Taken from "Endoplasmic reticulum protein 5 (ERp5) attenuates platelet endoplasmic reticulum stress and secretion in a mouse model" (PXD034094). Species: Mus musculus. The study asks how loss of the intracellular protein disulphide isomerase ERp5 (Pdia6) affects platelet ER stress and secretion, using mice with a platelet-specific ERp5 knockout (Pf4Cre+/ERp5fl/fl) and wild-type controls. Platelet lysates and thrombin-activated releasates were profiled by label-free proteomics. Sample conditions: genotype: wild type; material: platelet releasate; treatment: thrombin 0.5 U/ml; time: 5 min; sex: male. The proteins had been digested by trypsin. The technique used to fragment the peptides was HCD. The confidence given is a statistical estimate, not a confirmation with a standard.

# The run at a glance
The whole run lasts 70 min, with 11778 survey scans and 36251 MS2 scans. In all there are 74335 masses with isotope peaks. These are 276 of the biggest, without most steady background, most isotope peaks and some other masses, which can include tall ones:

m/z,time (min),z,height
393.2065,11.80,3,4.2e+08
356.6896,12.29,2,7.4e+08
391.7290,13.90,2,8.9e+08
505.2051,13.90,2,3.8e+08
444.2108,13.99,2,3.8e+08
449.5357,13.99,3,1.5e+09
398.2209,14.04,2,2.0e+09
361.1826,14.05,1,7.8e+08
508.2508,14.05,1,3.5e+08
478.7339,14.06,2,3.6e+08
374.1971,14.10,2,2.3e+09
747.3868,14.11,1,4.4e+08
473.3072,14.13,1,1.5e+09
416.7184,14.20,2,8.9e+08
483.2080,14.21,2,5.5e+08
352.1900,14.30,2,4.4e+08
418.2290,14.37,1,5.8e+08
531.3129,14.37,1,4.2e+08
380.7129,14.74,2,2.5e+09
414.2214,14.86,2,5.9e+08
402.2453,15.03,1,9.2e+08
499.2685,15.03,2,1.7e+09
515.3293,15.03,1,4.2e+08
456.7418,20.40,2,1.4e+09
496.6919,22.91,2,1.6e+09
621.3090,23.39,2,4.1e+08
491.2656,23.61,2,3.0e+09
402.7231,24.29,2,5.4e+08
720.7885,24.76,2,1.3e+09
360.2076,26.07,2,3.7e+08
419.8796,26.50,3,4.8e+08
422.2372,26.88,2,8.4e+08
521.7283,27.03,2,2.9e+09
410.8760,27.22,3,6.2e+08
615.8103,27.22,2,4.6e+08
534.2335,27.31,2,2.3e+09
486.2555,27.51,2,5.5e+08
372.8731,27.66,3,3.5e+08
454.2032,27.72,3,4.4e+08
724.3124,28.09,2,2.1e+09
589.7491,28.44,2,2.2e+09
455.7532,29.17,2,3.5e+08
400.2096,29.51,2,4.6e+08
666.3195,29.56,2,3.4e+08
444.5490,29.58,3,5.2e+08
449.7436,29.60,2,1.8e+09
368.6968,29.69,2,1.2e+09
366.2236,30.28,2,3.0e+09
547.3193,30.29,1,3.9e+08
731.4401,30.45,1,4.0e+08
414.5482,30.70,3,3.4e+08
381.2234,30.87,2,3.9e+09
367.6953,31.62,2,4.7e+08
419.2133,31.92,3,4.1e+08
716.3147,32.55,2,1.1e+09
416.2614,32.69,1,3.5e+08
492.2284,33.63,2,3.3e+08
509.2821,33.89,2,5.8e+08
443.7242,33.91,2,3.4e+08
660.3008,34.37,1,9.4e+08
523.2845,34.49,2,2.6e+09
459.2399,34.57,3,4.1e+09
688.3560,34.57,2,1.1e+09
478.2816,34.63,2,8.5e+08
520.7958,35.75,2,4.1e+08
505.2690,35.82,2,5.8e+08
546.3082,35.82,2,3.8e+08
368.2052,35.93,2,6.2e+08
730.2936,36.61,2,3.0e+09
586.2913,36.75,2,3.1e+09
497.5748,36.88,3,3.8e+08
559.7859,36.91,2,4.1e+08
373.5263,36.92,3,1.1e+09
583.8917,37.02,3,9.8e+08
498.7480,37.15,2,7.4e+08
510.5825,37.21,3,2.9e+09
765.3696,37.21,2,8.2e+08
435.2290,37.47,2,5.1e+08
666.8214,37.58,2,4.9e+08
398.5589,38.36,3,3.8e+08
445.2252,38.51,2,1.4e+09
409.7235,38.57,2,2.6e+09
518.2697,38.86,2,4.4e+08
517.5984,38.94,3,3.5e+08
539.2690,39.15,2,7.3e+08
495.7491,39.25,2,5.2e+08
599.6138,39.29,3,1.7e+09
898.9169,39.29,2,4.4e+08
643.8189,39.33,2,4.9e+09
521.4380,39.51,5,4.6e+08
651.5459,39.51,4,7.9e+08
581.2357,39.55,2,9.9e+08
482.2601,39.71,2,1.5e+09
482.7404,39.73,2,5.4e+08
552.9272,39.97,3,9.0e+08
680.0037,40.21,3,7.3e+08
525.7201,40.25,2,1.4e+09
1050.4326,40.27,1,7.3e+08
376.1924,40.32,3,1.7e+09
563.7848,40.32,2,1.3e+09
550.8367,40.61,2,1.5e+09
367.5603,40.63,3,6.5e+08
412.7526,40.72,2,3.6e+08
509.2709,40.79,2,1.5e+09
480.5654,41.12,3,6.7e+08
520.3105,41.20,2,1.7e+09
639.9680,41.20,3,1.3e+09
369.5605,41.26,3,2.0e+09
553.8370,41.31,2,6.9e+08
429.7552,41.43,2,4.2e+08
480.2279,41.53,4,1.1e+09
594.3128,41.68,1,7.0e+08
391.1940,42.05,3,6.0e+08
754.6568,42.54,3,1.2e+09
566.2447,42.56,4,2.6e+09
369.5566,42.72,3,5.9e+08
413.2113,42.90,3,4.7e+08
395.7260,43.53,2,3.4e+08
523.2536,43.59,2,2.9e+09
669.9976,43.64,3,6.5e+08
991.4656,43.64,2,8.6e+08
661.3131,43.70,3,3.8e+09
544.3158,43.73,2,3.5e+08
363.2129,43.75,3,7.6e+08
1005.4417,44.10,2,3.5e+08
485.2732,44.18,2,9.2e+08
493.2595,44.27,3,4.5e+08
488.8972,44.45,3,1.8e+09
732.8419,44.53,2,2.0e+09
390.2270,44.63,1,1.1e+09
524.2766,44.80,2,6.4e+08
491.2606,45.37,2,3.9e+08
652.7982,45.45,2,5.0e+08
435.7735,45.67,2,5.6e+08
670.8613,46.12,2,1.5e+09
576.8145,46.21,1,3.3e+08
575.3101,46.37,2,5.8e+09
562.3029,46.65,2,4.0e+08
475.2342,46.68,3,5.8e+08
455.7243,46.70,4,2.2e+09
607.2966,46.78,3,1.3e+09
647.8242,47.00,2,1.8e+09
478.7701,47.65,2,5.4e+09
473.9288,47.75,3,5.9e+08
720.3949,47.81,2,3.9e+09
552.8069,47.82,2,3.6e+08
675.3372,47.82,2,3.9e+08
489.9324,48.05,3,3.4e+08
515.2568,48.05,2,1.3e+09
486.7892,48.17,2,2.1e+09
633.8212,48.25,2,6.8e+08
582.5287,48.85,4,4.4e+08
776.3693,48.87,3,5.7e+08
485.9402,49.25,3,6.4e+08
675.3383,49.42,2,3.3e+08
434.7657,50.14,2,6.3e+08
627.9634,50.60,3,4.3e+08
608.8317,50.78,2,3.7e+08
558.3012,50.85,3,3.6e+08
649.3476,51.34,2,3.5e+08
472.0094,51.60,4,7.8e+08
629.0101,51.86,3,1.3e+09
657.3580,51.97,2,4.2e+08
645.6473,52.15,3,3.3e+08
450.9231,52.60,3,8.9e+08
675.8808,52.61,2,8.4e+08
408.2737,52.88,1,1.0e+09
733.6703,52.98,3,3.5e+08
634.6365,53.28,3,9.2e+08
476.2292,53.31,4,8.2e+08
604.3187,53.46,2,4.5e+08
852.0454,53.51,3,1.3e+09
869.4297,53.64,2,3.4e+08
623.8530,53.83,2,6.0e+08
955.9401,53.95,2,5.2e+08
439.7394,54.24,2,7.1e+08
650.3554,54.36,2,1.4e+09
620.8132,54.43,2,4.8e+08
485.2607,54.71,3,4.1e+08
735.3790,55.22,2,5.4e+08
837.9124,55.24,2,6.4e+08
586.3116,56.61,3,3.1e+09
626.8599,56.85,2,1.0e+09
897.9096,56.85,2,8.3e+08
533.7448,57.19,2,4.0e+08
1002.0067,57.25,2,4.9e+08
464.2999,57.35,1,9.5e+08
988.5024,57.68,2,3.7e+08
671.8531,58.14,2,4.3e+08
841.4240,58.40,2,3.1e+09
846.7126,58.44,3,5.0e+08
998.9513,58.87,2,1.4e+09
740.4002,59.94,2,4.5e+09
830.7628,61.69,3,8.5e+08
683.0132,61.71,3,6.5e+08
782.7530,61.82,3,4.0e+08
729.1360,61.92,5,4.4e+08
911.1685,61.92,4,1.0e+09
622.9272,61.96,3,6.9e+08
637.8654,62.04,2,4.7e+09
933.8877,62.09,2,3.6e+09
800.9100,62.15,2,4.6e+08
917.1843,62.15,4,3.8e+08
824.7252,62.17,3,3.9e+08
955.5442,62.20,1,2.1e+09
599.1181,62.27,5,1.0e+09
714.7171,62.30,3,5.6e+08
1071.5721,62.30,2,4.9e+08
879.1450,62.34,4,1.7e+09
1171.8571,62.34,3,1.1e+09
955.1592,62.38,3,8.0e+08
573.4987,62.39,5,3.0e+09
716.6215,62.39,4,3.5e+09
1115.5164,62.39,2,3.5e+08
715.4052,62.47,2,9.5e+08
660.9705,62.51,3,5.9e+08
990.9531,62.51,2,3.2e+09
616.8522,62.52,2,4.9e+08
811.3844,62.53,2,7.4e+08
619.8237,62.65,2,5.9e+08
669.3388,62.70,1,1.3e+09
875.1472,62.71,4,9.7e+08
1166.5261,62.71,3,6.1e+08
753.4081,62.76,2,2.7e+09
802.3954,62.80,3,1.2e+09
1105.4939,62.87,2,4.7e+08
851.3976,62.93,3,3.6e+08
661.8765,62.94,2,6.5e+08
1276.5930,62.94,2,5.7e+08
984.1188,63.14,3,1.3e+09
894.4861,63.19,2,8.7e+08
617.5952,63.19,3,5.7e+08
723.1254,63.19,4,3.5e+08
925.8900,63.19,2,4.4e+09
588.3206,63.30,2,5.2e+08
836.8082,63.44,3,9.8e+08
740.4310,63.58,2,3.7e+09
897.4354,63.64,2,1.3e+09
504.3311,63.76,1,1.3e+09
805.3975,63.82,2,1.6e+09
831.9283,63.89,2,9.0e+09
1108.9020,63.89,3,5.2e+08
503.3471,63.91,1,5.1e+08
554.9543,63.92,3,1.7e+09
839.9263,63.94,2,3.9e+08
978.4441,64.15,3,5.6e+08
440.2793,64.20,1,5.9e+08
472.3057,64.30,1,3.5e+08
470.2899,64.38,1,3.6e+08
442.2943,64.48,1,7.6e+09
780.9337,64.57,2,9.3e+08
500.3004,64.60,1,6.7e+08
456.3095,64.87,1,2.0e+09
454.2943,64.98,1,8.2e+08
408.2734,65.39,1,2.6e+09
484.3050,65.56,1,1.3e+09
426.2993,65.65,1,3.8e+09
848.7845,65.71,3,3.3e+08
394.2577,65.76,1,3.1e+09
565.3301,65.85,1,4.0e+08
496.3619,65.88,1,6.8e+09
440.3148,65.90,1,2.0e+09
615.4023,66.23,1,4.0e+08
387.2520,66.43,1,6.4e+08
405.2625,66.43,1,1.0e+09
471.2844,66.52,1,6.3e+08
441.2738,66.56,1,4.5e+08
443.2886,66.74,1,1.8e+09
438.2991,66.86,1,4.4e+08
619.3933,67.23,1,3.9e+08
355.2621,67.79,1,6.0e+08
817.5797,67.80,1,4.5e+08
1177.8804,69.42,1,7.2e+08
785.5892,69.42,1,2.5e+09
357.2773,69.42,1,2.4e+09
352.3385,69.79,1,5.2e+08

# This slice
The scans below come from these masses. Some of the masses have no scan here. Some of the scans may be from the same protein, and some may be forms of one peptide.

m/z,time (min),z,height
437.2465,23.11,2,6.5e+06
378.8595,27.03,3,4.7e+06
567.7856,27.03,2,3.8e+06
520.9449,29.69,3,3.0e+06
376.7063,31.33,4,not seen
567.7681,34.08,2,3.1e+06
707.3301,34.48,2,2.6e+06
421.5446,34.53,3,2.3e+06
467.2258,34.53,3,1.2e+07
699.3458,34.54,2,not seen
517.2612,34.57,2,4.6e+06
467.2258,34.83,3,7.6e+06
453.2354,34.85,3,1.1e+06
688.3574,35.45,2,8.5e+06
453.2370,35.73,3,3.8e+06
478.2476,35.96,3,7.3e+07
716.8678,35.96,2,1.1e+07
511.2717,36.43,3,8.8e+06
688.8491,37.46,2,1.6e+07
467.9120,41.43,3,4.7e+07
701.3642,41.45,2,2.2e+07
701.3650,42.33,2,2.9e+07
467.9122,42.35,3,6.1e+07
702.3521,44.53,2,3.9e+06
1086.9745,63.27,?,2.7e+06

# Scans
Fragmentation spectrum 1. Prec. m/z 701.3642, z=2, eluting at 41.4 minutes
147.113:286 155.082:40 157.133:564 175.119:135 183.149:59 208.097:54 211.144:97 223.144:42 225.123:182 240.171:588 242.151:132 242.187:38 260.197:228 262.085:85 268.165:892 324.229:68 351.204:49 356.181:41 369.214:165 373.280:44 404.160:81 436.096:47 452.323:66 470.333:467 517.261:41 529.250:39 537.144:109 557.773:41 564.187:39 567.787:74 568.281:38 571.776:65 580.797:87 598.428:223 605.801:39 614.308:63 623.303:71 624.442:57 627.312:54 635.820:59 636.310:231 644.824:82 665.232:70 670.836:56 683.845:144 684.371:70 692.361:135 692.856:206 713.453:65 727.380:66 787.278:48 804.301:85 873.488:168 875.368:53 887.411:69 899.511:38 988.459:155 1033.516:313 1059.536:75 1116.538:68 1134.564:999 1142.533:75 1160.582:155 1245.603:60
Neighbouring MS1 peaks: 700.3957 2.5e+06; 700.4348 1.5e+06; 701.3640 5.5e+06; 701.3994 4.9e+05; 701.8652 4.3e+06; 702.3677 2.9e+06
What it could be:
1. [Delta:H(2)C(2)]-LQTC[Carbamidomethyl]C[Carbamidomethyl]DKPLLK - 0.80
Protein: Albumin (Alb, P07724), if the peptide is right
Assigned peaks: 147.113 is y1, 260.197 is y2, 373.280 is y3, 470.333 is y4, 598.428 is y5, 713.453 is y6, 873.488 is y7, 1033.516 is y8, 517.261 is y8++, 1134.564 is y9, 567.787 is y9++, 268.165 is b2, 369.214 is b3, 804.301 is b6, 1142.533 is b9, 242.187 is y2-H2O, 452.323 is y4-H2O, 1245.603 is y10-NH3, 623.303 is y10-NH3++, 351.204 is b3-H2O, 787.278 is b6-NH3, 240.171 is a2, 692.361 is precursor-H2O++, 692.856 is precursor-NH3++, 183.149 is internal-PL-CO, 211.144 is internal-PL, 262.085 is internal-TC[Carbamidomethyl], 324.229 is internal-PLL, 404.160 is internal-C[Carbamidomethyl]DK, 436.096 is internal-C[Carbamidomethyl]C[Carbamidomethyl]D, 537.144 is internal-TC[Carbamidomethyl]C[Carbamidomethyl]D, 564.187 is internal-C[Carbamidomethyl]C[Carbamidomethyl]DK

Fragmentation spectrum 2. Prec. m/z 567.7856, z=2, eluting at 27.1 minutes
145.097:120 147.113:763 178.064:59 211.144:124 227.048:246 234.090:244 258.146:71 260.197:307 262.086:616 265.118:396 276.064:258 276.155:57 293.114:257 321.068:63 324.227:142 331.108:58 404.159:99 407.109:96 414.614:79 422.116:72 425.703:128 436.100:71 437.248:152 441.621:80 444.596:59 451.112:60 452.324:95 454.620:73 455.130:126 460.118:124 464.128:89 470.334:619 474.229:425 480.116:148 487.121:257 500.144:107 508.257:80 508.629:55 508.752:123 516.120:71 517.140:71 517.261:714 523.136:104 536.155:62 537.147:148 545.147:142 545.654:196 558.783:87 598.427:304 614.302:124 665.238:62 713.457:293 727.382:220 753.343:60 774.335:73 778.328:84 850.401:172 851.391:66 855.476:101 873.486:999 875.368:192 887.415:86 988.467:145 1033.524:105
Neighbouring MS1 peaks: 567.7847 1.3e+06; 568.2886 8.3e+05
What it could be:
1. TC[Carbamidomethyl]C[Carbamidomethyl]DKPLLK - 0.99
Protein: Albumin (Alb, P07724)
Assigned peaks: 147.113 is y1, 260.197 is y2, 470.334 is y4, 598.427 is y5, 713.457 is y6, 873.486 is y7, 437.248 is y7++, 1033.524 is y8, 517.261 is y8++, 262.086 is b2, 422.116 is b3, 537.147 is b4, 665.238 is b5, 875.368 is b7, 988.467 is b8, 452.324 is y4-H2O, 855.476 is y7-H2O, 508.257 is y8-H2O++, 508.752 is y8-NH3++, 234.090 is a2, 558.783 is precursor-H2O++, 211.144 is internal-PL, 276.064 is internal-C[Carbamidomethyl]D, 321.068 is internal-C[Carbamidomethyl]C[Carbamidomethyl], 324.227 is internal-PLL, 404.159 is internal-C[Carbamidomethyl]DK

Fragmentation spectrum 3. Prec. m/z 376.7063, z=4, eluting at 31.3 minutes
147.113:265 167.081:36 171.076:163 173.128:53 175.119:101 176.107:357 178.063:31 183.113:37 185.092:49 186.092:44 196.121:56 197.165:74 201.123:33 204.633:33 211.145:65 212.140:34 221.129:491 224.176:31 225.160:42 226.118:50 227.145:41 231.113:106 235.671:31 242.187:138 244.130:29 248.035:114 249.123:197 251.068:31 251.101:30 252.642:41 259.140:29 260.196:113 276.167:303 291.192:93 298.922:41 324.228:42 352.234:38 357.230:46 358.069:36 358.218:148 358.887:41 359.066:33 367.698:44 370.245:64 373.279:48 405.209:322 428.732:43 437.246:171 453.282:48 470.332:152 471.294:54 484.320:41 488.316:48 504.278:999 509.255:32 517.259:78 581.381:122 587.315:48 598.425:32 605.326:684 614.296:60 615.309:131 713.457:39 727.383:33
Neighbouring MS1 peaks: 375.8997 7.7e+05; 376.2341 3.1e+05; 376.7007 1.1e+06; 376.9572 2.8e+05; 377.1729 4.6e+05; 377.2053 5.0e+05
Relative to scan 2, this peptide measures about 369.24 Da heavier. Recurring here: that scan's y1, y2, y4, y5, y6, y7++ and y8++.
What it could be:
1. KLQTC[Carbamidomethyl]C[Carbamidomethyl]DKPLLK - 0.99
Protein: Albumin (Alb, P07724)
Assigned peaks: 147.113 is y1, 260.196 is y2, 373.279 is y3, 470.332 is y4, 235.671 is y4++, 598.425 is y5, 713.457 is y6, 357.230 is y6++, 437.246 is y7++, 517.259 is y8++, 242.187 is b2, 370.245 is b3, 471.294 is b4, 428.732 is y7-NH3++, 224.176 is b2-H2O, 225.160 is b2-NH3, 352.234 is b3-H2O, 453.282 is b4-H2O, 227.145 is b4-H2O++, 614.296 is b5-NH3, 324.228 is internal-PLL

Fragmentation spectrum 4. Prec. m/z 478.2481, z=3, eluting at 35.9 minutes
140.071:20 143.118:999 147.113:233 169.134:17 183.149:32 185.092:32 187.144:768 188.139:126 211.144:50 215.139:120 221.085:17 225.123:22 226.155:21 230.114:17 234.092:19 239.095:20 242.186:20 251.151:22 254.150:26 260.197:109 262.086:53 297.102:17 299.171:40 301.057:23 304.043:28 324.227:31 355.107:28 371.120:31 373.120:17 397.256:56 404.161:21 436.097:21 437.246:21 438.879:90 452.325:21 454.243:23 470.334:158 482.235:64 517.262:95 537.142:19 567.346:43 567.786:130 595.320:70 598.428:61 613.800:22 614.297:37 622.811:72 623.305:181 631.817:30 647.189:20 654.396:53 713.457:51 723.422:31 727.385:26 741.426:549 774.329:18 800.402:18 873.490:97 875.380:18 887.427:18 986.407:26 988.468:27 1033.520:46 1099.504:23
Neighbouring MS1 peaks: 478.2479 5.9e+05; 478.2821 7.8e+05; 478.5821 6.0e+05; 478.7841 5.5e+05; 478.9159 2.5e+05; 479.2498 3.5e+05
Against scan 3, the neutral mass is about 71.07 Da lighter. The peaks in common include scan 3's y1, y2, y4, y5, y6, y7++ and y8++. Moved by the same mass: that scan's b3 to 299.171 (b2 here).
What it could be:
1. [Carbamidomethyl]-LQTC[Carbamidomethyl]C[Carbamidomethyl]DKPLLK - 0.90
Protein: Albumin (Alb, P07724)
Assigned peaks: 147.113 is y1, 260.197 is y2, 187.144 is y3++, 470.334 is y4, 598.428 is y5, 713.457 is y6, 873.490 is y7, 437.246 is y7++, 1033.520 is y8, 517.262 is y8++, 567.786 is y9++, 631.817 is y10++, 299.171 is b2, 242.186 is y2-H2O, 452.325 is y4-H2O, 622.811 is y10-H2O++, 623.305 is y10-NH3++, 143.118 is a1, 183.149 is internal-PL-CO, 211.144 is internal-PL, 226.155 is internal-KP, 230.114 is internal-QT, 234.092 is internal-TC[Carbamidomethyl]-CO, 262.086 is internal-TC[Carbamidomethyl], 324.227 is internal-PLL, 404.161 is internal-C[Carbamidomethyl]DK, 436.097 is internal-C[Carbamidomethyl]C[Carbamidomethyl]D, 537.142 is internal-TC[Carbamidomethyl]C[Carbamidomethyl]D

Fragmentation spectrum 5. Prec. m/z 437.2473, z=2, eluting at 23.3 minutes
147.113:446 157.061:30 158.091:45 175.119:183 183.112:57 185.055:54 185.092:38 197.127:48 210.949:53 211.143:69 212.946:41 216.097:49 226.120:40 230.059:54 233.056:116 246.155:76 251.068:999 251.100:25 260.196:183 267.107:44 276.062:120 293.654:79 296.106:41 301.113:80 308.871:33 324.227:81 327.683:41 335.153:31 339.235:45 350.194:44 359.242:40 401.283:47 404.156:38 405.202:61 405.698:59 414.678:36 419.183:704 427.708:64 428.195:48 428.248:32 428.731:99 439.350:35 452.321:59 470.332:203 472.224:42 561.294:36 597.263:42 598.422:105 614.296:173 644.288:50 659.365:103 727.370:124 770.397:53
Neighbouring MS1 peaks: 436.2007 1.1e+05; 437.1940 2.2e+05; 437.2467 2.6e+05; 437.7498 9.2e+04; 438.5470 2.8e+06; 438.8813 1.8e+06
Relative to scan 2, this peptide measures about 261.08 Da lighter. Recurring here: that scan's y1, y2, y4 and y5. Moved by the same mass: scan 2's b4 to 276.062 (b2 here), b5 to 404.156 (b3 here), b7 to 614.296 (b5 here).
What it could be:
1. C[Carbamidomethyl]DKPLLK - 0.85
Protein: Albumin (Alb, P07724)
Assigned peaks: 147.113 is y1, 260.196 is y2, 470.332 is y4, 598.422 is y5, 276.062 is b2, 404.156 is b3, 614.296 is b5, 727.370 is b6, 452.321 is y4-H2O, 597.263 is b5-NH3, 428.248 is precursor-H2O++, 428.731 is precursor-NH3++, 324.227 is internal-PLL, 339.235 is internal-KPL

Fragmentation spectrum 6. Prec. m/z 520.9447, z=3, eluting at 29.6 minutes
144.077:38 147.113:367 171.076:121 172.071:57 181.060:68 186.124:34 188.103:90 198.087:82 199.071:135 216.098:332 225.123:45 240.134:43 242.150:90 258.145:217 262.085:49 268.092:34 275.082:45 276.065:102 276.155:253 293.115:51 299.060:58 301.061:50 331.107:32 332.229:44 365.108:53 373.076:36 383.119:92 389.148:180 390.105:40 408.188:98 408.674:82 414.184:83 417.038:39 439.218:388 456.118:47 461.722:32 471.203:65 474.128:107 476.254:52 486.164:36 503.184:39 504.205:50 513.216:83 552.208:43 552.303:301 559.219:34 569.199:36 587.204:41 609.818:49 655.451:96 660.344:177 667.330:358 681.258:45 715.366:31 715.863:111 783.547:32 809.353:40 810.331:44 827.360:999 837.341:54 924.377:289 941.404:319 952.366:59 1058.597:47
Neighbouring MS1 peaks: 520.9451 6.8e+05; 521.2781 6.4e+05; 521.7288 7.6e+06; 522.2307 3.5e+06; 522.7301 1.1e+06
What it could be:
1. LQTC[Carbamidomethyl]C[Carbamidomethyl]DKPLLK[Carbamidomethyl]K - 0.85
Protein: Albumin (Alb, P07724)
Assigned peaks: 147.113 is y1, 332.229 is y2, 655.451 is y5, 783.547 is y6, 1058.597 is y8, 609.818 is y9++, 660.344 is y10++, 242.150 is b2, 715.366 is y11-H2O++, 715.863 is y11-NH3++, 225.123 is b2-NH3

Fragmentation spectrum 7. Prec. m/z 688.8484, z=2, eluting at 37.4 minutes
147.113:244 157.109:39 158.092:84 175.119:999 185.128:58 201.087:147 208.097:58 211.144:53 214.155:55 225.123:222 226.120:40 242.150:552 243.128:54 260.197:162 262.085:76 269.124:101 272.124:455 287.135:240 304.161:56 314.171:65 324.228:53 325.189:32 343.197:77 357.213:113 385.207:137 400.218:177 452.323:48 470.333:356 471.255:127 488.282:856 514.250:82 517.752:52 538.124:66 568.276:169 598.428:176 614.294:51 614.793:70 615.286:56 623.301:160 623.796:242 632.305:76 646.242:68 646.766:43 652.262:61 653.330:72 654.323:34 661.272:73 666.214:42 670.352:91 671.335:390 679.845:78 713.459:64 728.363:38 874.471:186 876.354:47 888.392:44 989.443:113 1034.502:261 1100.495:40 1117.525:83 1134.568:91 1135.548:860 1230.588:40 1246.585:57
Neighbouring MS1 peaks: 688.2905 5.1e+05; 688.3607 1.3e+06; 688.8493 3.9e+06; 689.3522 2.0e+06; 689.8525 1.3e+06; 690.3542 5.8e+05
What it could be: none found

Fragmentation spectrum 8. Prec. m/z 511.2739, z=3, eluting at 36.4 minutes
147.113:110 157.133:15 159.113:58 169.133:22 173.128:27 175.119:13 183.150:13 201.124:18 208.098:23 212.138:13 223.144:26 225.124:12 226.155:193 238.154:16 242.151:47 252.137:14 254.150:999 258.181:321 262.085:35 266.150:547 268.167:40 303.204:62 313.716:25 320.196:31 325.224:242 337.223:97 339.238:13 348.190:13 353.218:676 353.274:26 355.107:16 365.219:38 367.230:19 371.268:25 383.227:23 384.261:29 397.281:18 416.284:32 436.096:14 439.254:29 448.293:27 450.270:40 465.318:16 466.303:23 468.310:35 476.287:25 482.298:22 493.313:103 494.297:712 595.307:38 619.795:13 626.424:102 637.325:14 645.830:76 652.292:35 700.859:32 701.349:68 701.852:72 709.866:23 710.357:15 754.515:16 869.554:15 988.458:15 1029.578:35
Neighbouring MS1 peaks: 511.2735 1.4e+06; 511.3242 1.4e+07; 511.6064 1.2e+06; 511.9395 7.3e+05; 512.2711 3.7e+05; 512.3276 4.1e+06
What it could be:
1. LQTC[Carbamidomethyl]C[Carbamidomethyl]DKPLLK[Formyl]K - 0.40
Protein: Albumin (Alb, P07724), if the peptide is right
Assigned peaks: 147.113 is y1, 303.204 is y2, 416.284 is y3, 626.424 is y5, 313.716 is y5++, 754.515 is y6, 869.554 is y7, 1029.578 is y8, 595.307 is y9++, 645.830 is y10++, 709.866 is y11++, 242.151 is b2, 637.325 is y10-NH3++, 700.859 is y11-H2O++, 701.349 is y11-NH3++, 225.124 is b2-NH3, 701.852 is y11-NH3++ 13C

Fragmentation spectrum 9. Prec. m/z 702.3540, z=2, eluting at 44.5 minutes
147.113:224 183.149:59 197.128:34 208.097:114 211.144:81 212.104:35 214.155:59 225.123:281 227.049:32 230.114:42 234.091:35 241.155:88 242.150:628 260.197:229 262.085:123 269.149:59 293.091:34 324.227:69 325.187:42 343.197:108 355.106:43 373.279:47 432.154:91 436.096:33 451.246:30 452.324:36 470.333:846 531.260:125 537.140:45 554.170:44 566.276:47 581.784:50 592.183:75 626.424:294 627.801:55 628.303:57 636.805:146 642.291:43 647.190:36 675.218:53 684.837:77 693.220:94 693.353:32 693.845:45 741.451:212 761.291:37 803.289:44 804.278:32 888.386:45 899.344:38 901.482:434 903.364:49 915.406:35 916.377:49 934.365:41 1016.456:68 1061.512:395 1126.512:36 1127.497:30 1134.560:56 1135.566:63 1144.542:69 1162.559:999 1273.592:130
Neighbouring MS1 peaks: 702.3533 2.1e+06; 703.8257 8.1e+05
Compared with scan 4, the neutral mass is about 29.03 Da lighter. Recurring here: that scan's y1, y2 and y4.
What it could be:
1. LQTC[Carbamidomethyl]C[Carbamidomethyl]DK[Formyl]PLLK - 0.90
Protein: Albumin (Alb, P07724)
Assigned peaks: 147.113 is y1, 260.197 is y2, 373.279 is y3, 470.333 is y4, 626.424 is y5, 741.451 is y6, 901.482 is y7, 451.246 is y7++, 1061.512 is y8, 531.260 is y8++, 1162.559 is y9, 581.784 is y9++, 242.150 is b2, 343.197 is b3, 452.324 is y4-H2O, 1144.542 is y9-H2O, 1273.592 is y10-NH3, 636.805 is y10-H2O++, 225.123 is b2-NH3, 325.187 is b3-H2O, 1126.512 is b9-H2O, 214.155 is a2, 693.353 is precursor-H2O++, 693.845 is precursor-NH3++, 183.149 is internal-PL-CO, 211.144 is internal-PL, 212.104 is internal-QT-H2O, 230.114 is internal-QT, 234.091 is internal-TC[Carbamidomethyl]-CO, 262.085 is internal-TC[Carbamidomethyl], 324.227 is internal-PLL, 432.154 is internal-C[Carbamidomethyl]DK[Formyl], 436.096 is internal-C[Carbamidomethyl]C[Carbamidomethyl]D, 537.140 is internal-TC[Carbamidomethyl]C[Carbamidomethyl]D, 592.183 is internal-C[Carbamidomethyl]C[Carbamidomethyl]DK[Formyl]

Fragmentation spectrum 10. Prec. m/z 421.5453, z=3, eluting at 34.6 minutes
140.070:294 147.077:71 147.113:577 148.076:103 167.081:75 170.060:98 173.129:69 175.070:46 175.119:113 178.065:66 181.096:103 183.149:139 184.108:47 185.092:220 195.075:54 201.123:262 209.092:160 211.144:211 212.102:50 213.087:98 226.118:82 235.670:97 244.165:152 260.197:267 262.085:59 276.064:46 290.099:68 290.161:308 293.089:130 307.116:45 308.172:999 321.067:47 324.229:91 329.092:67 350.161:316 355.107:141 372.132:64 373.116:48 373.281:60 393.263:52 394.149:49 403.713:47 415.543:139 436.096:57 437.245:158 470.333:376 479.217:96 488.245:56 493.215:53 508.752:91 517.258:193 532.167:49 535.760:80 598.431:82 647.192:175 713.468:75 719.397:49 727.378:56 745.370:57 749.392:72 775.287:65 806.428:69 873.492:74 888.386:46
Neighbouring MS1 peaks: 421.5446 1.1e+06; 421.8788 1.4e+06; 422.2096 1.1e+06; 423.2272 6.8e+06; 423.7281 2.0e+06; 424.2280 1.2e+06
Compared with scan 2, this peptide measures about 128.06 Da heavier. The peaks in common include scan 2's y1, y2, y4, y5, y6, y7, y7++ and y8++.
What it could be:
1. QTC[Carbamidomethyl]C[Carbamidomethyl]DKPLLK - 0.99
Protein: Albumin (Alb, P07724)
Assigned peaks: 147.113 is y1, 260.197 is y2, 373.281 is y3, 470.333 is y4, 235.670 is y4++, 598.431 is y5, 713.468 is y6, 873.492 is y7, 437.245 is y7++, 517.258 is y8++, 508.752 is y8-NH3++, 212.102 is b2-H2O, 213.087 is b2-NH3, 372.132 is b3-H2O, 373.116 is b3-NH3, 532.167 is b4-H2O, 647.192 is b5-H2O, 775.287 is b6-H2O, 493.215 is b8-H2O++, 415.543 is precursor-H2O+++, 324.229 is internal-PLL, 436.096 is internal-C[Carbamidomethyl]C[Carbamidomethyl]D

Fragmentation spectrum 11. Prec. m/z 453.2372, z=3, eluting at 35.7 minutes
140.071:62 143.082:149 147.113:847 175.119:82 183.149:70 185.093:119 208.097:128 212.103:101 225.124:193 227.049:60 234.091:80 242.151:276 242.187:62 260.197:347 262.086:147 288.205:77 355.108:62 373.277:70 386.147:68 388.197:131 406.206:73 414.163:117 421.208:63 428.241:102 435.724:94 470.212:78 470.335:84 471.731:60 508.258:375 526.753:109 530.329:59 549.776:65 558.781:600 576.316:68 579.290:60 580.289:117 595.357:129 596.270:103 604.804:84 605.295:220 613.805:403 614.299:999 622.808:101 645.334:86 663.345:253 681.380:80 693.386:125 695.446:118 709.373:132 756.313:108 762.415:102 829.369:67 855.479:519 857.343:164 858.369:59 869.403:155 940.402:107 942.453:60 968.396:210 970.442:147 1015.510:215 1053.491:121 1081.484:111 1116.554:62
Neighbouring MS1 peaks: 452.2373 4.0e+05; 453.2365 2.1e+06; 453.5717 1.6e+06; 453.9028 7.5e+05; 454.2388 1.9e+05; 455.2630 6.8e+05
Compared with scan 4, this peptide measures about 75.03 Da lighter. Recurring here: that scan's y1, y2 and y4.
What it could be:
1. LQTC[Carbamidomethyl]C[Carbamidomethyl]D[Dehydrated]KPLLK - 0.90
Protein: Albumin (Alb, P07724)
Assigned peaks: 147.113 is y1, 260.197 is y2, 373.277 is y3, 470.335 is y4, 695.446 is y6, 855.479 is y7, 428.241 is y7++, 1015.510 is y8, 508.258 is y8++, 1116.554 is y9, 558.781 is y9++, 622.808 is y10++, 242.151 is b2, 242.187 is y2-H2O, 549.776 is y9-H2O++, 613.805 is y10-H2O++, 614.299 is y10-NH3++, 225.124 is b2-NH3, 968.396 is b8-NH3, 1081.484 is b9-NH3, 234.091 is internal-TC[Carbamidomethyl]-CO, 262.086 is internal-TC[Carbamidomethyl], 386.147 is internal-C[Carbamidomethyl]D[Dehydrated]K

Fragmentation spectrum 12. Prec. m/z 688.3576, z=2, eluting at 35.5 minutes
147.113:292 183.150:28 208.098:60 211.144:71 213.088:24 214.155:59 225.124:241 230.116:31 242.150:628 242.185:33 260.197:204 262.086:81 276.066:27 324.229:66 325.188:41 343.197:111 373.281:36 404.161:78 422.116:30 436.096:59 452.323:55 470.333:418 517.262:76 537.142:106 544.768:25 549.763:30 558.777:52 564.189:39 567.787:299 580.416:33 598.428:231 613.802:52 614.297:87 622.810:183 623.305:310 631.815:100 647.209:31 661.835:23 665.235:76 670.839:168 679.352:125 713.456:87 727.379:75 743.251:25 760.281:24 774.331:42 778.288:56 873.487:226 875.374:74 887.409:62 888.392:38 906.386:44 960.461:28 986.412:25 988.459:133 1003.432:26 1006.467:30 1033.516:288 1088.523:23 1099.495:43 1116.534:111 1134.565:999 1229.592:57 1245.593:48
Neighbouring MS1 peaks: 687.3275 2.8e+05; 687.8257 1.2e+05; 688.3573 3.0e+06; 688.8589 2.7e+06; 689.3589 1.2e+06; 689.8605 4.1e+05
Against scan 4, the neutral mass is about 57.02 Da lighter. Shared peaks include scan 4's y4, y5, y6, y7, y8, y8++, y9++ and y10++. Shifted by that mass: scan 4's b2 to 242.150.
What it could be:
1. LQTC[Carbamidomethyl]C[Carbamidomethyl]DKPLLK - 0.99
Protein: Albumin (Alb, P07724)
Assigned peaks: 147.113 is y1, 260.197 is y2, 373.281 is y3, 470.333 is y4, 598.428 is y5, 713.456 is y6, 873.487 is y7, 1033.516 is y8, 517.262 is y8++, 1134.565 is y9, 567.787 is y9++, 631.815 is y10++, 242.150 is b2, 343.197 is b3, 778.288 is b6, 906.386 is b7, 1003.432 is b8, 1229.592 is b10, 242.185 is y2-H2O, 452.323 is y4-H2O, 558.777 is y9-H2O++, 1245.593 is y10-NH3, 622.810 is y10-H2O++, 623.305 is y10-NH3++, 225.124 is b2-NH3, 325.188 is b3-H2O, 760.281 is b6-H2O, 986.412 is b8-NH3, 1099.495 is b9-NH3, 549.763 is b9-H2O++, 214.155 is a2, 679.352 is precursor-H2O++, 183.150 is internal-PL-CO, 211.144 is internal-PL, 230.116 is internal-QT, 262.086 is internal-TC[Carbamidomethyl], 276.066 is internal-C[Carbamidomethyl]D, 324.229 is internal-PLL, 404.161 is internal-C[Carbamidomethyl]DK, 422.116 is internal-TC[Carbamidomethyl]C[Carbamidomethyl], 436.096 is internal-C[Carbamidomethyl]C[Carbamidomethyl]D, 537.142 is internal-TC[Carbamidomethyl]C[Carbamidomethyl]D, 564.189 is internal-C[Carbamidomethyl]C[Carbamidomethyl]DK

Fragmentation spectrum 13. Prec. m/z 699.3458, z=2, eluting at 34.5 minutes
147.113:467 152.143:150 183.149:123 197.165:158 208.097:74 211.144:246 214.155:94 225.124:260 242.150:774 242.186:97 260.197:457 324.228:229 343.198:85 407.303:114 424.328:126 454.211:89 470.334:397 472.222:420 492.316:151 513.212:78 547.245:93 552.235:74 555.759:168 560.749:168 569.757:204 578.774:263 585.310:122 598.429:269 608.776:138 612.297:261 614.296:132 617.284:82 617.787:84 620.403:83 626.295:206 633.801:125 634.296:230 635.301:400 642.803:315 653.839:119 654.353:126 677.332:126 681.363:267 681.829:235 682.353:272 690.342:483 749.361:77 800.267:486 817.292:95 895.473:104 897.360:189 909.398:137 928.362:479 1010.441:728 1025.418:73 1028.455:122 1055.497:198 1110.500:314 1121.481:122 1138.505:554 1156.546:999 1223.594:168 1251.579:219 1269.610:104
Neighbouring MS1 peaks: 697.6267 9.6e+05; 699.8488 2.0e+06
Against scan 12, this peptide measures about 21.98 Da heavier. Shared peaks include that scan's b2, b3, y1, y2, y4 and y5. Moved by the same mass: that scan's b6 to 800.267, b7 to 928.362, b8 to 1025.418, b10 to 1251.579, y7 to 895.473.
What it could be:
1. LQTC[Carbamidomethyl]C[Carbamidomethyl]DKPLLK with a sodium ion in place of a proton (+21.982 Da); the site is not settled - 0.90
Protein: Albumin (Alb, P07724)
Assigned peaks: 147.113 is y1, 260.197 is y2, 470.334 is y4, 598.429 is y5, 895.473 is y7, 1055.497 is y8, 1156.546 is y9, 578.774 is y9++, 642.803 is y10++, 242.150 is b2, 343.198 is b3, 800.267 is b6, 928.362 is b7, 1025.418 is b8, 513.212 is b8++, 1138.505 is b9, 569.757 is b9++, 1251.579 is b10, 626.295 is b10++, 242.186 is y2-H2O, 633.801 is y10-H2O++, 634.296 is y10-NH3++, 225.124 is b2-NH3, 1121.481 is b9-NH3, 560.749 is b9-H2O++, 617.284 is b10-H2O++, 617.787 is b10-NH3++, 214.155 is a2, 1110.500 is a9, 1223.594 is a10, 690.342 is precursor-H2O++, 183.149 is internal-PL-CO, 211.144 is internal-PL, 324.228 is internal-PLL

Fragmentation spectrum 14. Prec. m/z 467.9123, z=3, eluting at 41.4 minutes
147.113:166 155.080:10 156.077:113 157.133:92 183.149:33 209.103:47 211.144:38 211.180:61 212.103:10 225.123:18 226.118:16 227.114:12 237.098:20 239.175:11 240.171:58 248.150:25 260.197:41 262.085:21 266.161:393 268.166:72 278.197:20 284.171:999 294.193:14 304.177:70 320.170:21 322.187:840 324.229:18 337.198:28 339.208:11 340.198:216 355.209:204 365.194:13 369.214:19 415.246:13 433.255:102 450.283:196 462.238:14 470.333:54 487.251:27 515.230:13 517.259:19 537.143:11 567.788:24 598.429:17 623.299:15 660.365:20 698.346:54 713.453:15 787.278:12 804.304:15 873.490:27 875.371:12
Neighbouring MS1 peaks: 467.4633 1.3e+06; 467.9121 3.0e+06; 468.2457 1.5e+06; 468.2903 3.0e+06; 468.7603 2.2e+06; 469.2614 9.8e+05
What it could be:
1. [Delta:H(2)C(2)]-LQTC[Carbamidomethyl]C[Carbamidomethyl]DKPLLK - 0.40
Protein: Albumin (Alb, P07724), if the peptide is right
Assigned peaks: 147.113 is y1, 260.197 is y2, 470.333 is y4, 598.429 is y5, 713.453 is y6, 873.490 is y7, 517.259 is y8++, 567.788 is y9++, 268.166 is b2, 369.214 is b3, 804.304 is b6, 515.230 is b8++, 623.299 is y10-NH3++, 787.278 is b6-NH3, 240.171 is a2, 462.238 is precursor-NH3+++

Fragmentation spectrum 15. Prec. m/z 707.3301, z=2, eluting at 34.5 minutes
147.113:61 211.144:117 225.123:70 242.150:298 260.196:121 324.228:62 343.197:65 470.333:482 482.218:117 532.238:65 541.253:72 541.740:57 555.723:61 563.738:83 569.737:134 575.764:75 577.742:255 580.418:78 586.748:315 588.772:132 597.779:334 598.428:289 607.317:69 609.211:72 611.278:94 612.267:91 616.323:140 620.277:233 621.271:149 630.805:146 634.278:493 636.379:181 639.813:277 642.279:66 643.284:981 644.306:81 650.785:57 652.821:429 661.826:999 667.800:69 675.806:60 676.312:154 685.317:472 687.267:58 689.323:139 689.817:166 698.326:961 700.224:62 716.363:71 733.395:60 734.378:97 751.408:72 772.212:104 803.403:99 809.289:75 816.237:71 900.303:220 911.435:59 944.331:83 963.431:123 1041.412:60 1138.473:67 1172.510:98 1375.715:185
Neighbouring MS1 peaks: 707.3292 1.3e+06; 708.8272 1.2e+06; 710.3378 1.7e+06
Compared with scan 4, this peptide measures about 19.08 Da lighter. The peaks in common include that scan's y1, y2, y4 and y5.
What it could be:
1. LQTC[Carbamidomethyl]C[Carbamidomethyl]DKPLLK with a calcium ion in place of two protons (+37.947 Da); the site is not settled - 0.90
Protein: Albumin (Alb, P07724)
Assigned peaks: 147.113 is y1, 260.196 is y2, 470.333 is y4, 598.428 is y5, 751.408 is y6, 911.435 is y7, 1172.510 is y9, 650.785 is y10++, 242.150 is b2, 343.197 is b3, 816.237 is b6, 944.331 is b7, 577.742 is b9++, 634.278 is b10++, 733.395 is y6-H2O, 734.378 is y6-NH3, 642.279 is y10-NH3++, 225.123 is b2-NH3, 698.326 is precursor-H2O++, 324.228 is internal-PLL

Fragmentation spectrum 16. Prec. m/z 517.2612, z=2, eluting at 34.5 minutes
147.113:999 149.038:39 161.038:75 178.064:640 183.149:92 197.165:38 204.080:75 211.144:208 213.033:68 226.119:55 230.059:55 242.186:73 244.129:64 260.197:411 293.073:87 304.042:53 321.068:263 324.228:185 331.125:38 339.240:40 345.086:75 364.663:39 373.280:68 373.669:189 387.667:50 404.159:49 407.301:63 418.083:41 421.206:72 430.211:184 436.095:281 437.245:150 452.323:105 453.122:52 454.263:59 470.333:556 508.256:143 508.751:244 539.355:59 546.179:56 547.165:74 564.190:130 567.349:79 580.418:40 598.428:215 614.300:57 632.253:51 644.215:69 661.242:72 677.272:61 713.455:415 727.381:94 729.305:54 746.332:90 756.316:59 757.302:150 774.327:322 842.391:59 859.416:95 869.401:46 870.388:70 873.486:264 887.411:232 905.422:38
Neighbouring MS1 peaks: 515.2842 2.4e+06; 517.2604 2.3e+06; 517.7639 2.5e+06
Compared with scan 2, the neutral mass is about 101.05 Da lighter. The peaks in common include that scan's y1, y2, y4, y5, y6, y7 and y7++. Moved by the same mass: scan 2's b3 to 321.068 (b2 here), b4 to 436.095 (b3 here), b5 to 564.190 (b4 here), b7 to 774.327 (b6 here), b8 to 887.411 (b7 here).
What it could be:
1. C[Carbamidomethyl]C[Carbamidomethyl]DKPLLK - 0.99
Protein: Albumin (Alb, P07724)
Assigned peaks: 147.113 is y1, 260.197 is y2, 373.280 is y3, 470.333 is y4, 598.428 is y5, 713.455 is y6, 873.486 is y7, 437.245 is y7++, 321.068 is b2, 436.095 is b3, 564.190 is b4, 661.242 is b5, 331.125 is b5++, 774.327 is b6, 387.667 is b6++, 887.411 is b7, 242.186 is y2-H2O, 452.323 is y4-H2O, 418.083 is b3-H2O, 546.179 is b4-H2O, 547.165 is b4-NH3, 644.215 is b5-NH3, 756.316 is b6-H2O, 757.302 is b6-NH3, 869.401 is b7-H2O, 870.388 is b7-NH3, 293.073 is a2, 746.332 is a6, 859.416 is a7, 508.256 is precursor-H2O++, 508.751 is precursor-NH3++, 183.149 is internal-PL-CO, 211.144 is internal-PL, 244.129 is internal-DK, 324.228 is internal-PLL, 339.240 is internal-KPL, 404.159 is internal-C[Carbamidomethyl]DK, 454.263 is internal-DKPL

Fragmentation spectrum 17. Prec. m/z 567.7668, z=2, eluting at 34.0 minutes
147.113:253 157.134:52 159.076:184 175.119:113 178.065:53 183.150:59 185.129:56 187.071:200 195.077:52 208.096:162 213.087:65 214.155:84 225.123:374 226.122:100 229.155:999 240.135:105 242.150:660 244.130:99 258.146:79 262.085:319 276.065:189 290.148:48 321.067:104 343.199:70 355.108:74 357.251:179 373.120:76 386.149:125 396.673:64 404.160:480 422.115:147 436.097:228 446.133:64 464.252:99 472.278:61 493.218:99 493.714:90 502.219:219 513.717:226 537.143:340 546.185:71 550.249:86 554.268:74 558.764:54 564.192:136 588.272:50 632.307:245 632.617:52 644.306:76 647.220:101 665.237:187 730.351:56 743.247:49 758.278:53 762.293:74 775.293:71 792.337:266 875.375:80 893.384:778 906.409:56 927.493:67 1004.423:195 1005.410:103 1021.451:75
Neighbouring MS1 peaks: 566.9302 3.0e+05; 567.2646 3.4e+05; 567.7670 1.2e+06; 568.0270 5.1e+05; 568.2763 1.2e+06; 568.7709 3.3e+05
Compared with scan 12, this peptide measures about 241.18 Da lighter. Recurring here: that scan's b2 and b3. Shifted by that mass: scan 12's y4 to 229.155 (y2 here), y5 to 357.251 (y3 here), y6 to 472.278 (y4 here), y7 to 632.307 (y5 here), y8 to 792.337 (y6 here).
What it could be:
1. LQTC[Carbamidomethyl]C[Carbamidomethyl]DKPL - 0.99
Protein: Albumin (Alb, P07724)
Assigned peaks: 229.155 is y2, 357.251 is y3, 472.278 is y4, 632.307 is y5, 792.337 is y6, 396.673 is y6++, 893.384 is y7, 1021.451 is y8, 242.150 is b2, 343.199 is b3, 502.219 is b8++, 875.375 is y7-H2O, 1004.423 is y8-NH3, 225.123 is b2-NH3, 493.218 is b8-H2O++, 493.714 is b8-NH3++, 214.155 is a2, 558.764 is precursor-H2O++, 244.130 is internal-DK, 262.085 is internal-TC[Carbamidomethyl], 276.065 is internal-C[Carbamidomethyl]D, 321.067 is internal-C[Carbamidomethyl]C[Carbamidomethyl], 404.160 is internal-C[Carbamidomethyl]DK, 422.115 is internal-TC[Carbamidomethyl]C[Carbamidomethyl], 436.097 is internal-C[Carbamidomethyl]C[Carbamidomethyl]D, 537.143 is internal-TC[Carbamidomethyl]C[Carbamidomethyl]D, 564.192 is internal-C[Carbamidomethyl]C[Carbamidomethyl]DK

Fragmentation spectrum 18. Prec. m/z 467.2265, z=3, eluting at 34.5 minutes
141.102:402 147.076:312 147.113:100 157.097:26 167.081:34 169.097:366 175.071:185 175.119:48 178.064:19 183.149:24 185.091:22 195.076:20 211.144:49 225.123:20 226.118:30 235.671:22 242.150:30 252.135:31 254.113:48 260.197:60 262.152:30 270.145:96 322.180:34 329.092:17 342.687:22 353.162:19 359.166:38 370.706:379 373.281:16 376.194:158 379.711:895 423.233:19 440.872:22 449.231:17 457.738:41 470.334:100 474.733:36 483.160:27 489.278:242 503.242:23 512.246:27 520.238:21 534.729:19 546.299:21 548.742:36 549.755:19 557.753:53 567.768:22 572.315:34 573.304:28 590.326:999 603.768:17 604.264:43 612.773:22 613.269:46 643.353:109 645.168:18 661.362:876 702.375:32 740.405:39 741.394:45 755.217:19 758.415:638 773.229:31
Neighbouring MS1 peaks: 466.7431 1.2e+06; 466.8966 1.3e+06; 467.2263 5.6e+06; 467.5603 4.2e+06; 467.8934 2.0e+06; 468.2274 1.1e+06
What it could be:
1. LQTC[Carbamidomethyl]C[Carbamidomethyl]DKPLLK and an aluminium ion in place of three protons (+23.958 Da), position not fixed by the fragments - 0.40
Protein: Albumin (Alb, P07724), if the peptide is right
Assigned peaks: 147.113 is y1, 260.197 is y2, 373.281 is y3, 470.334 is y4, 235.671 is y4++, 353.162 is y8+++, 242.150 is b2, 520.238 is y8-H2O++, 225.123 is b2-NH3

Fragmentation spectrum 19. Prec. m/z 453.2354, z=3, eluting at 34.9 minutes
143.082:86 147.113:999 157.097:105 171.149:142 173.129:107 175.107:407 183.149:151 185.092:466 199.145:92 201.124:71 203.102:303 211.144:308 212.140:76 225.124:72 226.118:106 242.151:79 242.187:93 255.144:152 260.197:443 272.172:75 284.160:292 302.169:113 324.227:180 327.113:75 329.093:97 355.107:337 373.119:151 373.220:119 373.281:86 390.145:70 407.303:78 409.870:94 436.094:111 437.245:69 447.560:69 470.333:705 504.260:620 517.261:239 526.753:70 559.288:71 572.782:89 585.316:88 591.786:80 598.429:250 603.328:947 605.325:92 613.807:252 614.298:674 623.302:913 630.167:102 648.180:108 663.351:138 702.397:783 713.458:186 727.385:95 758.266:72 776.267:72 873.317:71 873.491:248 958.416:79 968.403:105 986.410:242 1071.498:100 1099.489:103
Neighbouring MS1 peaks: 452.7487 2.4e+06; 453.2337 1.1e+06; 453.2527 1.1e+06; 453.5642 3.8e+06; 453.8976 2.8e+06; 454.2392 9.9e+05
The same precursor as scan 11. A modification may sit on another residue here, which would move the fragments between the two sites. Recurring here: scan 11's b2, y1, y2, y3 and y4.
What it could be:
1. LQT[Dehydrated]C[Carbamidomethyl]C[Carbamidomethyl]DKPLLK - 0.90
Protein: Albumin (Alb, P07724)
Assigned peaks: 147.113 is y1, 260.197 is y2, 373.281 is y3, 470.333 is y4, 598.429 is y5, 713.458 is y6, 873.491 is y7, 437.245 is y7++, 517.261 is y8++, 242.151 is b2, 242.187 is y2-H2O, 613.807 is y10-H2O++, 614.298 is y10-NH3++, 225.124 is b2-NH3, 968.403 is b8-NH3, 447.560 is precursor-NH3+++, 324.227 is internal-PLL, 436.094 is internal-C[Carbamidomethyl]C[Carbamidomethyl]D

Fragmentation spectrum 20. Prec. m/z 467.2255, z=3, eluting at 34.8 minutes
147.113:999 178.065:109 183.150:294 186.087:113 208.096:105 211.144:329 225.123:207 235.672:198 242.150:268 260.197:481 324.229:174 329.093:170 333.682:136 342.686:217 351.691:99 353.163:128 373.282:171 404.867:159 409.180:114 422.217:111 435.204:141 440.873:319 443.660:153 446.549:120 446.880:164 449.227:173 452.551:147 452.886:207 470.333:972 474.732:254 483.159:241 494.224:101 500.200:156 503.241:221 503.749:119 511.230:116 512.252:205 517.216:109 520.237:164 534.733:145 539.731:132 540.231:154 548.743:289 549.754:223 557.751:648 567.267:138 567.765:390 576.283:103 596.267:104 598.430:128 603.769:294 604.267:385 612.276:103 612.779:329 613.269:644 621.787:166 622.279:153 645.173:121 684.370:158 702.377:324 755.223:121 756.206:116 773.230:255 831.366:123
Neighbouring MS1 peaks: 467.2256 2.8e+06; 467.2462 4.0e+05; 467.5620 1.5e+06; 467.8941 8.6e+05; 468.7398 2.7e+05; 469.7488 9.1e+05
Compared with scan 12, the neutral mass is about 23.95 Da heavier. The peaks in common include scan 12's b2, y1, y2, y3, y4 and y5.
What it could be:
1. LQTC[Carbamidomethyl]C[Carbamidomethyl]DKPLLK with an aluminium ion in place of three protons (+23.958 Da); the site is not settled - 0.90
Protein: Albumin (Alb, P07724)
Assigned peaks: 147.113 is y1, 260.197 is y2, 373.282 is y3, 470.333 is y4, 235.672 is y4++, 598.430 is y5, 449.227 is y7++, 353.163 is y8+++, 242.150 is b2, 520.237 is y8-H2O++, 225.123 is b2-NH3, 324.229 is internal-PLL

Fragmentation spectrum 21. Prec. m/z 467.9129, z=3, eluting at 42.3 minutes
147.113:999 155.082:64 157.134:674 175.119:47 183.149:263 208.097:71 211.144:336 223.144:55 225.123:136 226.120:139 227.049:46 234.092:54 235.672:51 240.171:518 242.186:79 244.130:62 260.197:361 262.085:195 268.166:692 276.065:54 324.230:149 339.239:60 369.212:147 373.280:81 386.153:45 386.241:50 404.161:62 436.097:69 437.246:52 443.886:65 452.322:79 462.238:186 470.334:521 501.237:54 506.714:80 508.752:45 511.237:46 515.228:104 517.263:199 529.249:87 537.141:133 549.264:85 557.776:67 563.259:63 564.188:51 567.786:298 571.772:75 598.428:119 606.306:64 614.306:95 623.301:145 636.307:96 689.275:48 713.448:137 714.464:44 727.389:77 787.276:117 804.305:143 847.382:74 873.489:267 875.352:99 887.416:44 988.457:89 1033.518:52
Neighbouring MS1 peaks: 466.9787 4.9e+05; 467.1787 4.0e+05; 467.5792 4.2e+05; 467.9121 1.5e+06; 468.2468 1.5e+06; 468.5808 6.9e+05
Compared with scan 12, the neutral mass is about 26.02 Da heavier. Shared peaks include that scan's y3, y4, y5, y6, y7, y8, y8++ and y9++. Shifted by that mass: that scan's b2 to 268.166, b3 to 369.212, b6 to 804.305.
What it could be:
1. [Delta:H(2)C(2)]-LQTC[Carbamidomethyl]C[Carbamidomethyl]DKPLLK - 0.90
Protein: Albumin (Alb, P07724)
Assigned peaks: 147.113 is y1, 260.197 is y2, 373.280 is y3, 470.334 is y4, 235.672 is y4++, 598.428 is y5, 713.448 is y6, 873.489 is y7, 437.246 is y7++, 1033.518 is y8, 517.263 is y8++, 567.786 is y9++, 268.166 is b2, 369.212 is b3, 529.249 is b4, 689.275 is b5, 804.305 is b6, 515.228 is b8++, 571.772 is b9++, 242.186 is y2-H2O, 452.322 is y4-H2O, 508.752 is y8-NH3++, 623.301 is y10-NH3++, 511.237 is b4-H2O, 787.276 is b6-NH3, 506.714 is b8-NH3++, 563.259 is b9-NH3++, 240.171 is a2, 462.238 is precursor-NH3+++, 183.149 is internal-PL-CO, 211.144 is internal-PL, 234.092 is internal-TC[Carbamidomethyl]-CO, 244.130 is internal-DK, 262.085 is internal-TC[Carbamidomethyl], 276.065 is internal-C[Carbamidomethyl]D, 324.230 is internal-PLL, 339.239 is internal-KPL, 404.161 is internal-C[Carbamidomethyl]DK, 436.097 is internal-C[Carbamidomethyl]C[Carbamidomethyl]D, 537.141 is internal-TC[Carbamidomethyl]C[Carbamidomethyl]D, 564.188 is internal-C[Carbamidomethyl]C[Carbamidomethyl]DK

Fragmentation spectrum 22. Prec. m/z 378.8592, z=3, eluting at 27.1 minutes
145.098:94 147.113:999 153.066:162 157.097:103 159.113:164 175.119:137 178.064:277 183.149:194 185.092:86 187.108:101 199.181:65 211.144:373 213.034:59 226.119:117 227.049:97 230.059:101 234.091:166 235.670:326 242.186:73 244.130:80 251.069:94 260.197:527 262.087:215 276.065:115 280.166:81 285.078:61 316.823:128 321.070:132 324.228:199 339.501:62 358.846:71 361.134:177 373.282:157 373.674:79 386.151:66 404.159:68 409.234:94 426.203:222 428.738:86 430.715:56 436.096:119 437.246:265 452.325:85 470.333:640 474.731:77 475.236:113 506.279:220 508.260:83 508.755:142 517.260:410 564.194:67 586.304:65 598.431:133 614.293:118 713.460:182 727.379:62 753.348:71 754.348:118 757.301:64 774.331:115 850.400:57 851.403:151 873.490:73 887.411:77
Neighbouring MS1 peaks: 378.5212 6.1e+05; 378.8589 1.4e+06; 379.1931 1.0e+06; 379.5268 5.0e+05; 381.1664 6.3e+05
The same neutral mass as scan 2, in a different charge state and at about the same time. The peaks in common include that scan's y1, y2, y4, y5, y6, y7, y7++ and y8++.
What it could be:
1. TC[Carbamidomethyl]C[Carbamidomethyl]DKPLLK - 0.99
Protein: Albumin (Alb, P07724)
Assigned peaks: 147.113 is y1, 260.197 is y2, 373.282 is y3, 470.333 is y4, 235.670 is y4++, 598.431 is y5, 713.460 is y6, 873.490 is y7, 437.246 is y7++, 517.260 is y8++, 262.087 is b2, 242.186 is y2-H2O, 452.325 is y4-H2O, 428.738 is y7-NH3++, 508.260 is y8-H2O++, 508.755 is y8-NH3++, 234.091 is a2, 183.149 is internal-PL-CO, 211.144 is internal-PL, 244.130 is internal-DK, 276.065 is internal-C[Carbamidomethyl]D, 321.070 is internal-C[Carbamidomethyl]C[Carbamidomethyl], 324.228 is internal-PLL, 404.159 is internal-C[Carbamidomethyl]DK, 436.096 is internal-C[Carbamidomethyl]C[Carbamidomethyl]D, 564.194 is internal-C[Carbamidomethyl]C[Carbamidomethyl]DK

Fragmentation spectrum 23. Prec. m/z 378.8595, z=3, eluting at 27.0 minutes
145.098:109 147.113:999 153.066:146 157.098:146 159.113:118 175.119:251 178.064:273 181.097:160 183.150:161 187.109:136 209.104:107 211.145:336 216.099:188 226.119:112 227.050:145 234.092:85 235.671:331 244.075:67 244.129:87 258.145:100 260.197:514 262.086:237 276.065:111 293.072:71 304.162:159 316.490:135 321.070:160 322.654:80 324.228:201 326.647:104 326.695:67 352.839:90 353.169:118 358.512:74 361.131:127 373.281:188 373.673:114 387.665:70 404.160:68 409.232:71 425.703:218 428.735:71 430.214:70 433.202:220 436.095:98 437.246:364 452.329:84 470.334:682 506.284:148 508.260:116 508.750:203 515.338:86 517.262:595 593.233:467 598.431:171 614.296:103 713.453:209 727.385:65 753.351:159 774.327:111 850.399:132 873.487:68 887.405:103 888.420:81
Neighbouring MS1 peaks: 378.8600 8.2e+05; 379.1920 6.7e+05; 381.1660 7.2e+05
The same neutral mass as scan 2, at another charge and at about the same time. Shared peaks include scan 2's y1, y2, y4, y5, y6, y7, y7++ and y8++.
What it could be:
1. TC[Carbamidomethyl]C[Carbamidomethyl]DKPLLK - 0.99
Protein: Albumin (Alb, P07724)
Assigned peaks: 147.113 is y1, 260.197 is y2, 373.281 is y3, 470.334 is y4, 235.671 is y4++, 598.431 is y5, 713.453 is y6, 873.487 is y7, 437.246 is y7++, 517.262 is y8++, 262.086 is b2, 428.735 is y7-NH3++, 508.260 is y8-H2O++, 508.750 is y8-NH3++, 244.075 is b2-H2O, 234.092 is a2, 183.150 is internal-PL-CO, 211.145 is internal-PL, 244.129 is internal-DK, 276.065 is internal-C[Carbamidomethyl]D, 293.072 is internal-C[Carbamidomethyl]C[Carbamidomethyl]-CO, 321.070 is internal-C[Carbamidomethyl]C[Carbamidomethyl], 324.228 is internal-PLL, 404.160 is internal-C[Carbamidomethyl]DK, 436.095 is internal-C[Carbamidomethyl]C[Carbamidomethyl]D

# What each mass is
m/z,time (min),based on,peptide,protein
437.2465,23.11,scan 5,C[Carbamidomethyl]DKPLLK,Alb
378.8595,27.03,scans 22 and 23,TC[Carbamidomethyl]C[Carbamidomethyl]DKPLLK,Alb
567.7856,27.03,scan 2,TC[Carbamidomethyl]C[Carbamidomethyl]DKPLLK,Alb
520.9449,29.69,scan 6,LQTC[Carbamidomethyl]C[Carbamidomethyl]DKPLLK[Carbamidomethyl]K,Alb
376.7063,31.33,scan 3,KLQTC[Carbamidomethyl]C[Carbamidomethyl]DKPLLK,Alb
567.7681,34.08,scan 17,LQTC[Carbamidomethyl]C[Carbamidomethyl]DKPL,Alb
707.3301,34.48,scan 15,LQTC[Carbamidomethyl]C[Carbamidomethyl]DKPLLK with a calcium ion in place of two protons (+37.947 Da); the site is not settled,Alb
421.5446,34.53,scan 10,QTC[Carbamidomethyl]C[Carbamidomethyl]DKPLLK,Alb
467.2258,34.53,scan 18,"LQTC[Carbamidomethyl]C[Carbamidomethyl]DKPLLK, carrying an aluminium ion in place of three protons (+23.958 Da) at an undetermined site (only a guess)","Alb, if the peptide is right"
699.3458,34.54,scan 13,LQTC[Carbamidomethyl]C[Carbamidomethyl]DKPLLK with a sodium ion in place of a proton (+21.982 Da) (unlocalised),Alb
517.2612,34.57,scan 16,C[Carbamidomethyl]C[Carbamidomethyl]DKPLLK,Alb
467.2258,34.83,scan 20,"LQTC[Carbamidomethyl]C[Carbamidomethyl]DKPLLK and an aluminium ion in place of three protons (+23.958 Da), position not fixed by the fragments",Alb
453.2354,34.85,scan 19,LQT[Dehydrated]C[Carbamidomethyl]C[Carbamidomethyl]DKPLLK,Alb
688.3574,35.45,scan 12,LQTC[Carbamidomethyl]C[Carbamidomethyl]DKPLLK,Alb
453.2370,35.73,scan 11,LQTC[Carbamidomethyl]C[Carbamidomethyl]D[Dehydrated]KPLLK,Alb
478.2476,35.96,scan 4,[Carbamidomethyl]-LQTC[Carbamidomethyl]C[Carbamidomethyl]DKPLLK,Alb
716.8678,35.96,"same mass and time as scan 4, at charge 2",[Carbamidomethyl]-LQTC[Carbamidomethyl]C[Carbamidomethyl]DKPLLK,Alb
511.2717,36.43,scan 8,LQTC[Carbamidomethyl]C[Carbamidomethyl]DKPLLK[Formyl]K (only a guess),"Alb, if the peptide is right"
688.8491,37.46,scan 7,unlabelled,-
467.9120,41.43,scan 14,[Delta:H(2)C(2)]-LQTC[Carbamidomethyl]C[Carbamidomethyl]DKPLLK (only a guess),"Alb, if the peptide is right"
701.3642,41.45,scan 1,[Delta:H(2)C(2)]-LQTC[Carbamidomethyl]C[Carbamidomethyl]DKPLLK (uncertain),"Alb, if the peptide is right"
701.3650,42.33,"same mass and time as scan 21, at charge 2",[Delta:H(2)C(2)]-LQTC[Carbamidomethyl]C[Carbamidomethyl]DKPLLK,Alb
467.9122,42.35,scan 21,[Delta:H(2)C(2)]-LQTC[Carbamidomethyl]C[Carbamidomethyl]DKPLLK,Alb
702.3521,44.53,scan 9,LQTC[Carbamidomethyl]C[Carbamidomethyl]DK[Formyl]PLLK,Alb
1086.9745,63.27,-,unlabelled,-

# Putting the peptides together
- Scans 2, 3, 4, 5, 6, 9, 10, 11, 12, 13, 15, 16, 17, 19, 20, 21, 22 and 23: 8 peptides of Albumin (Alb, P07724). These scans cover residues 298-310 of its 608 residues. Scans 1, 8, 14 and 18 may belong here too.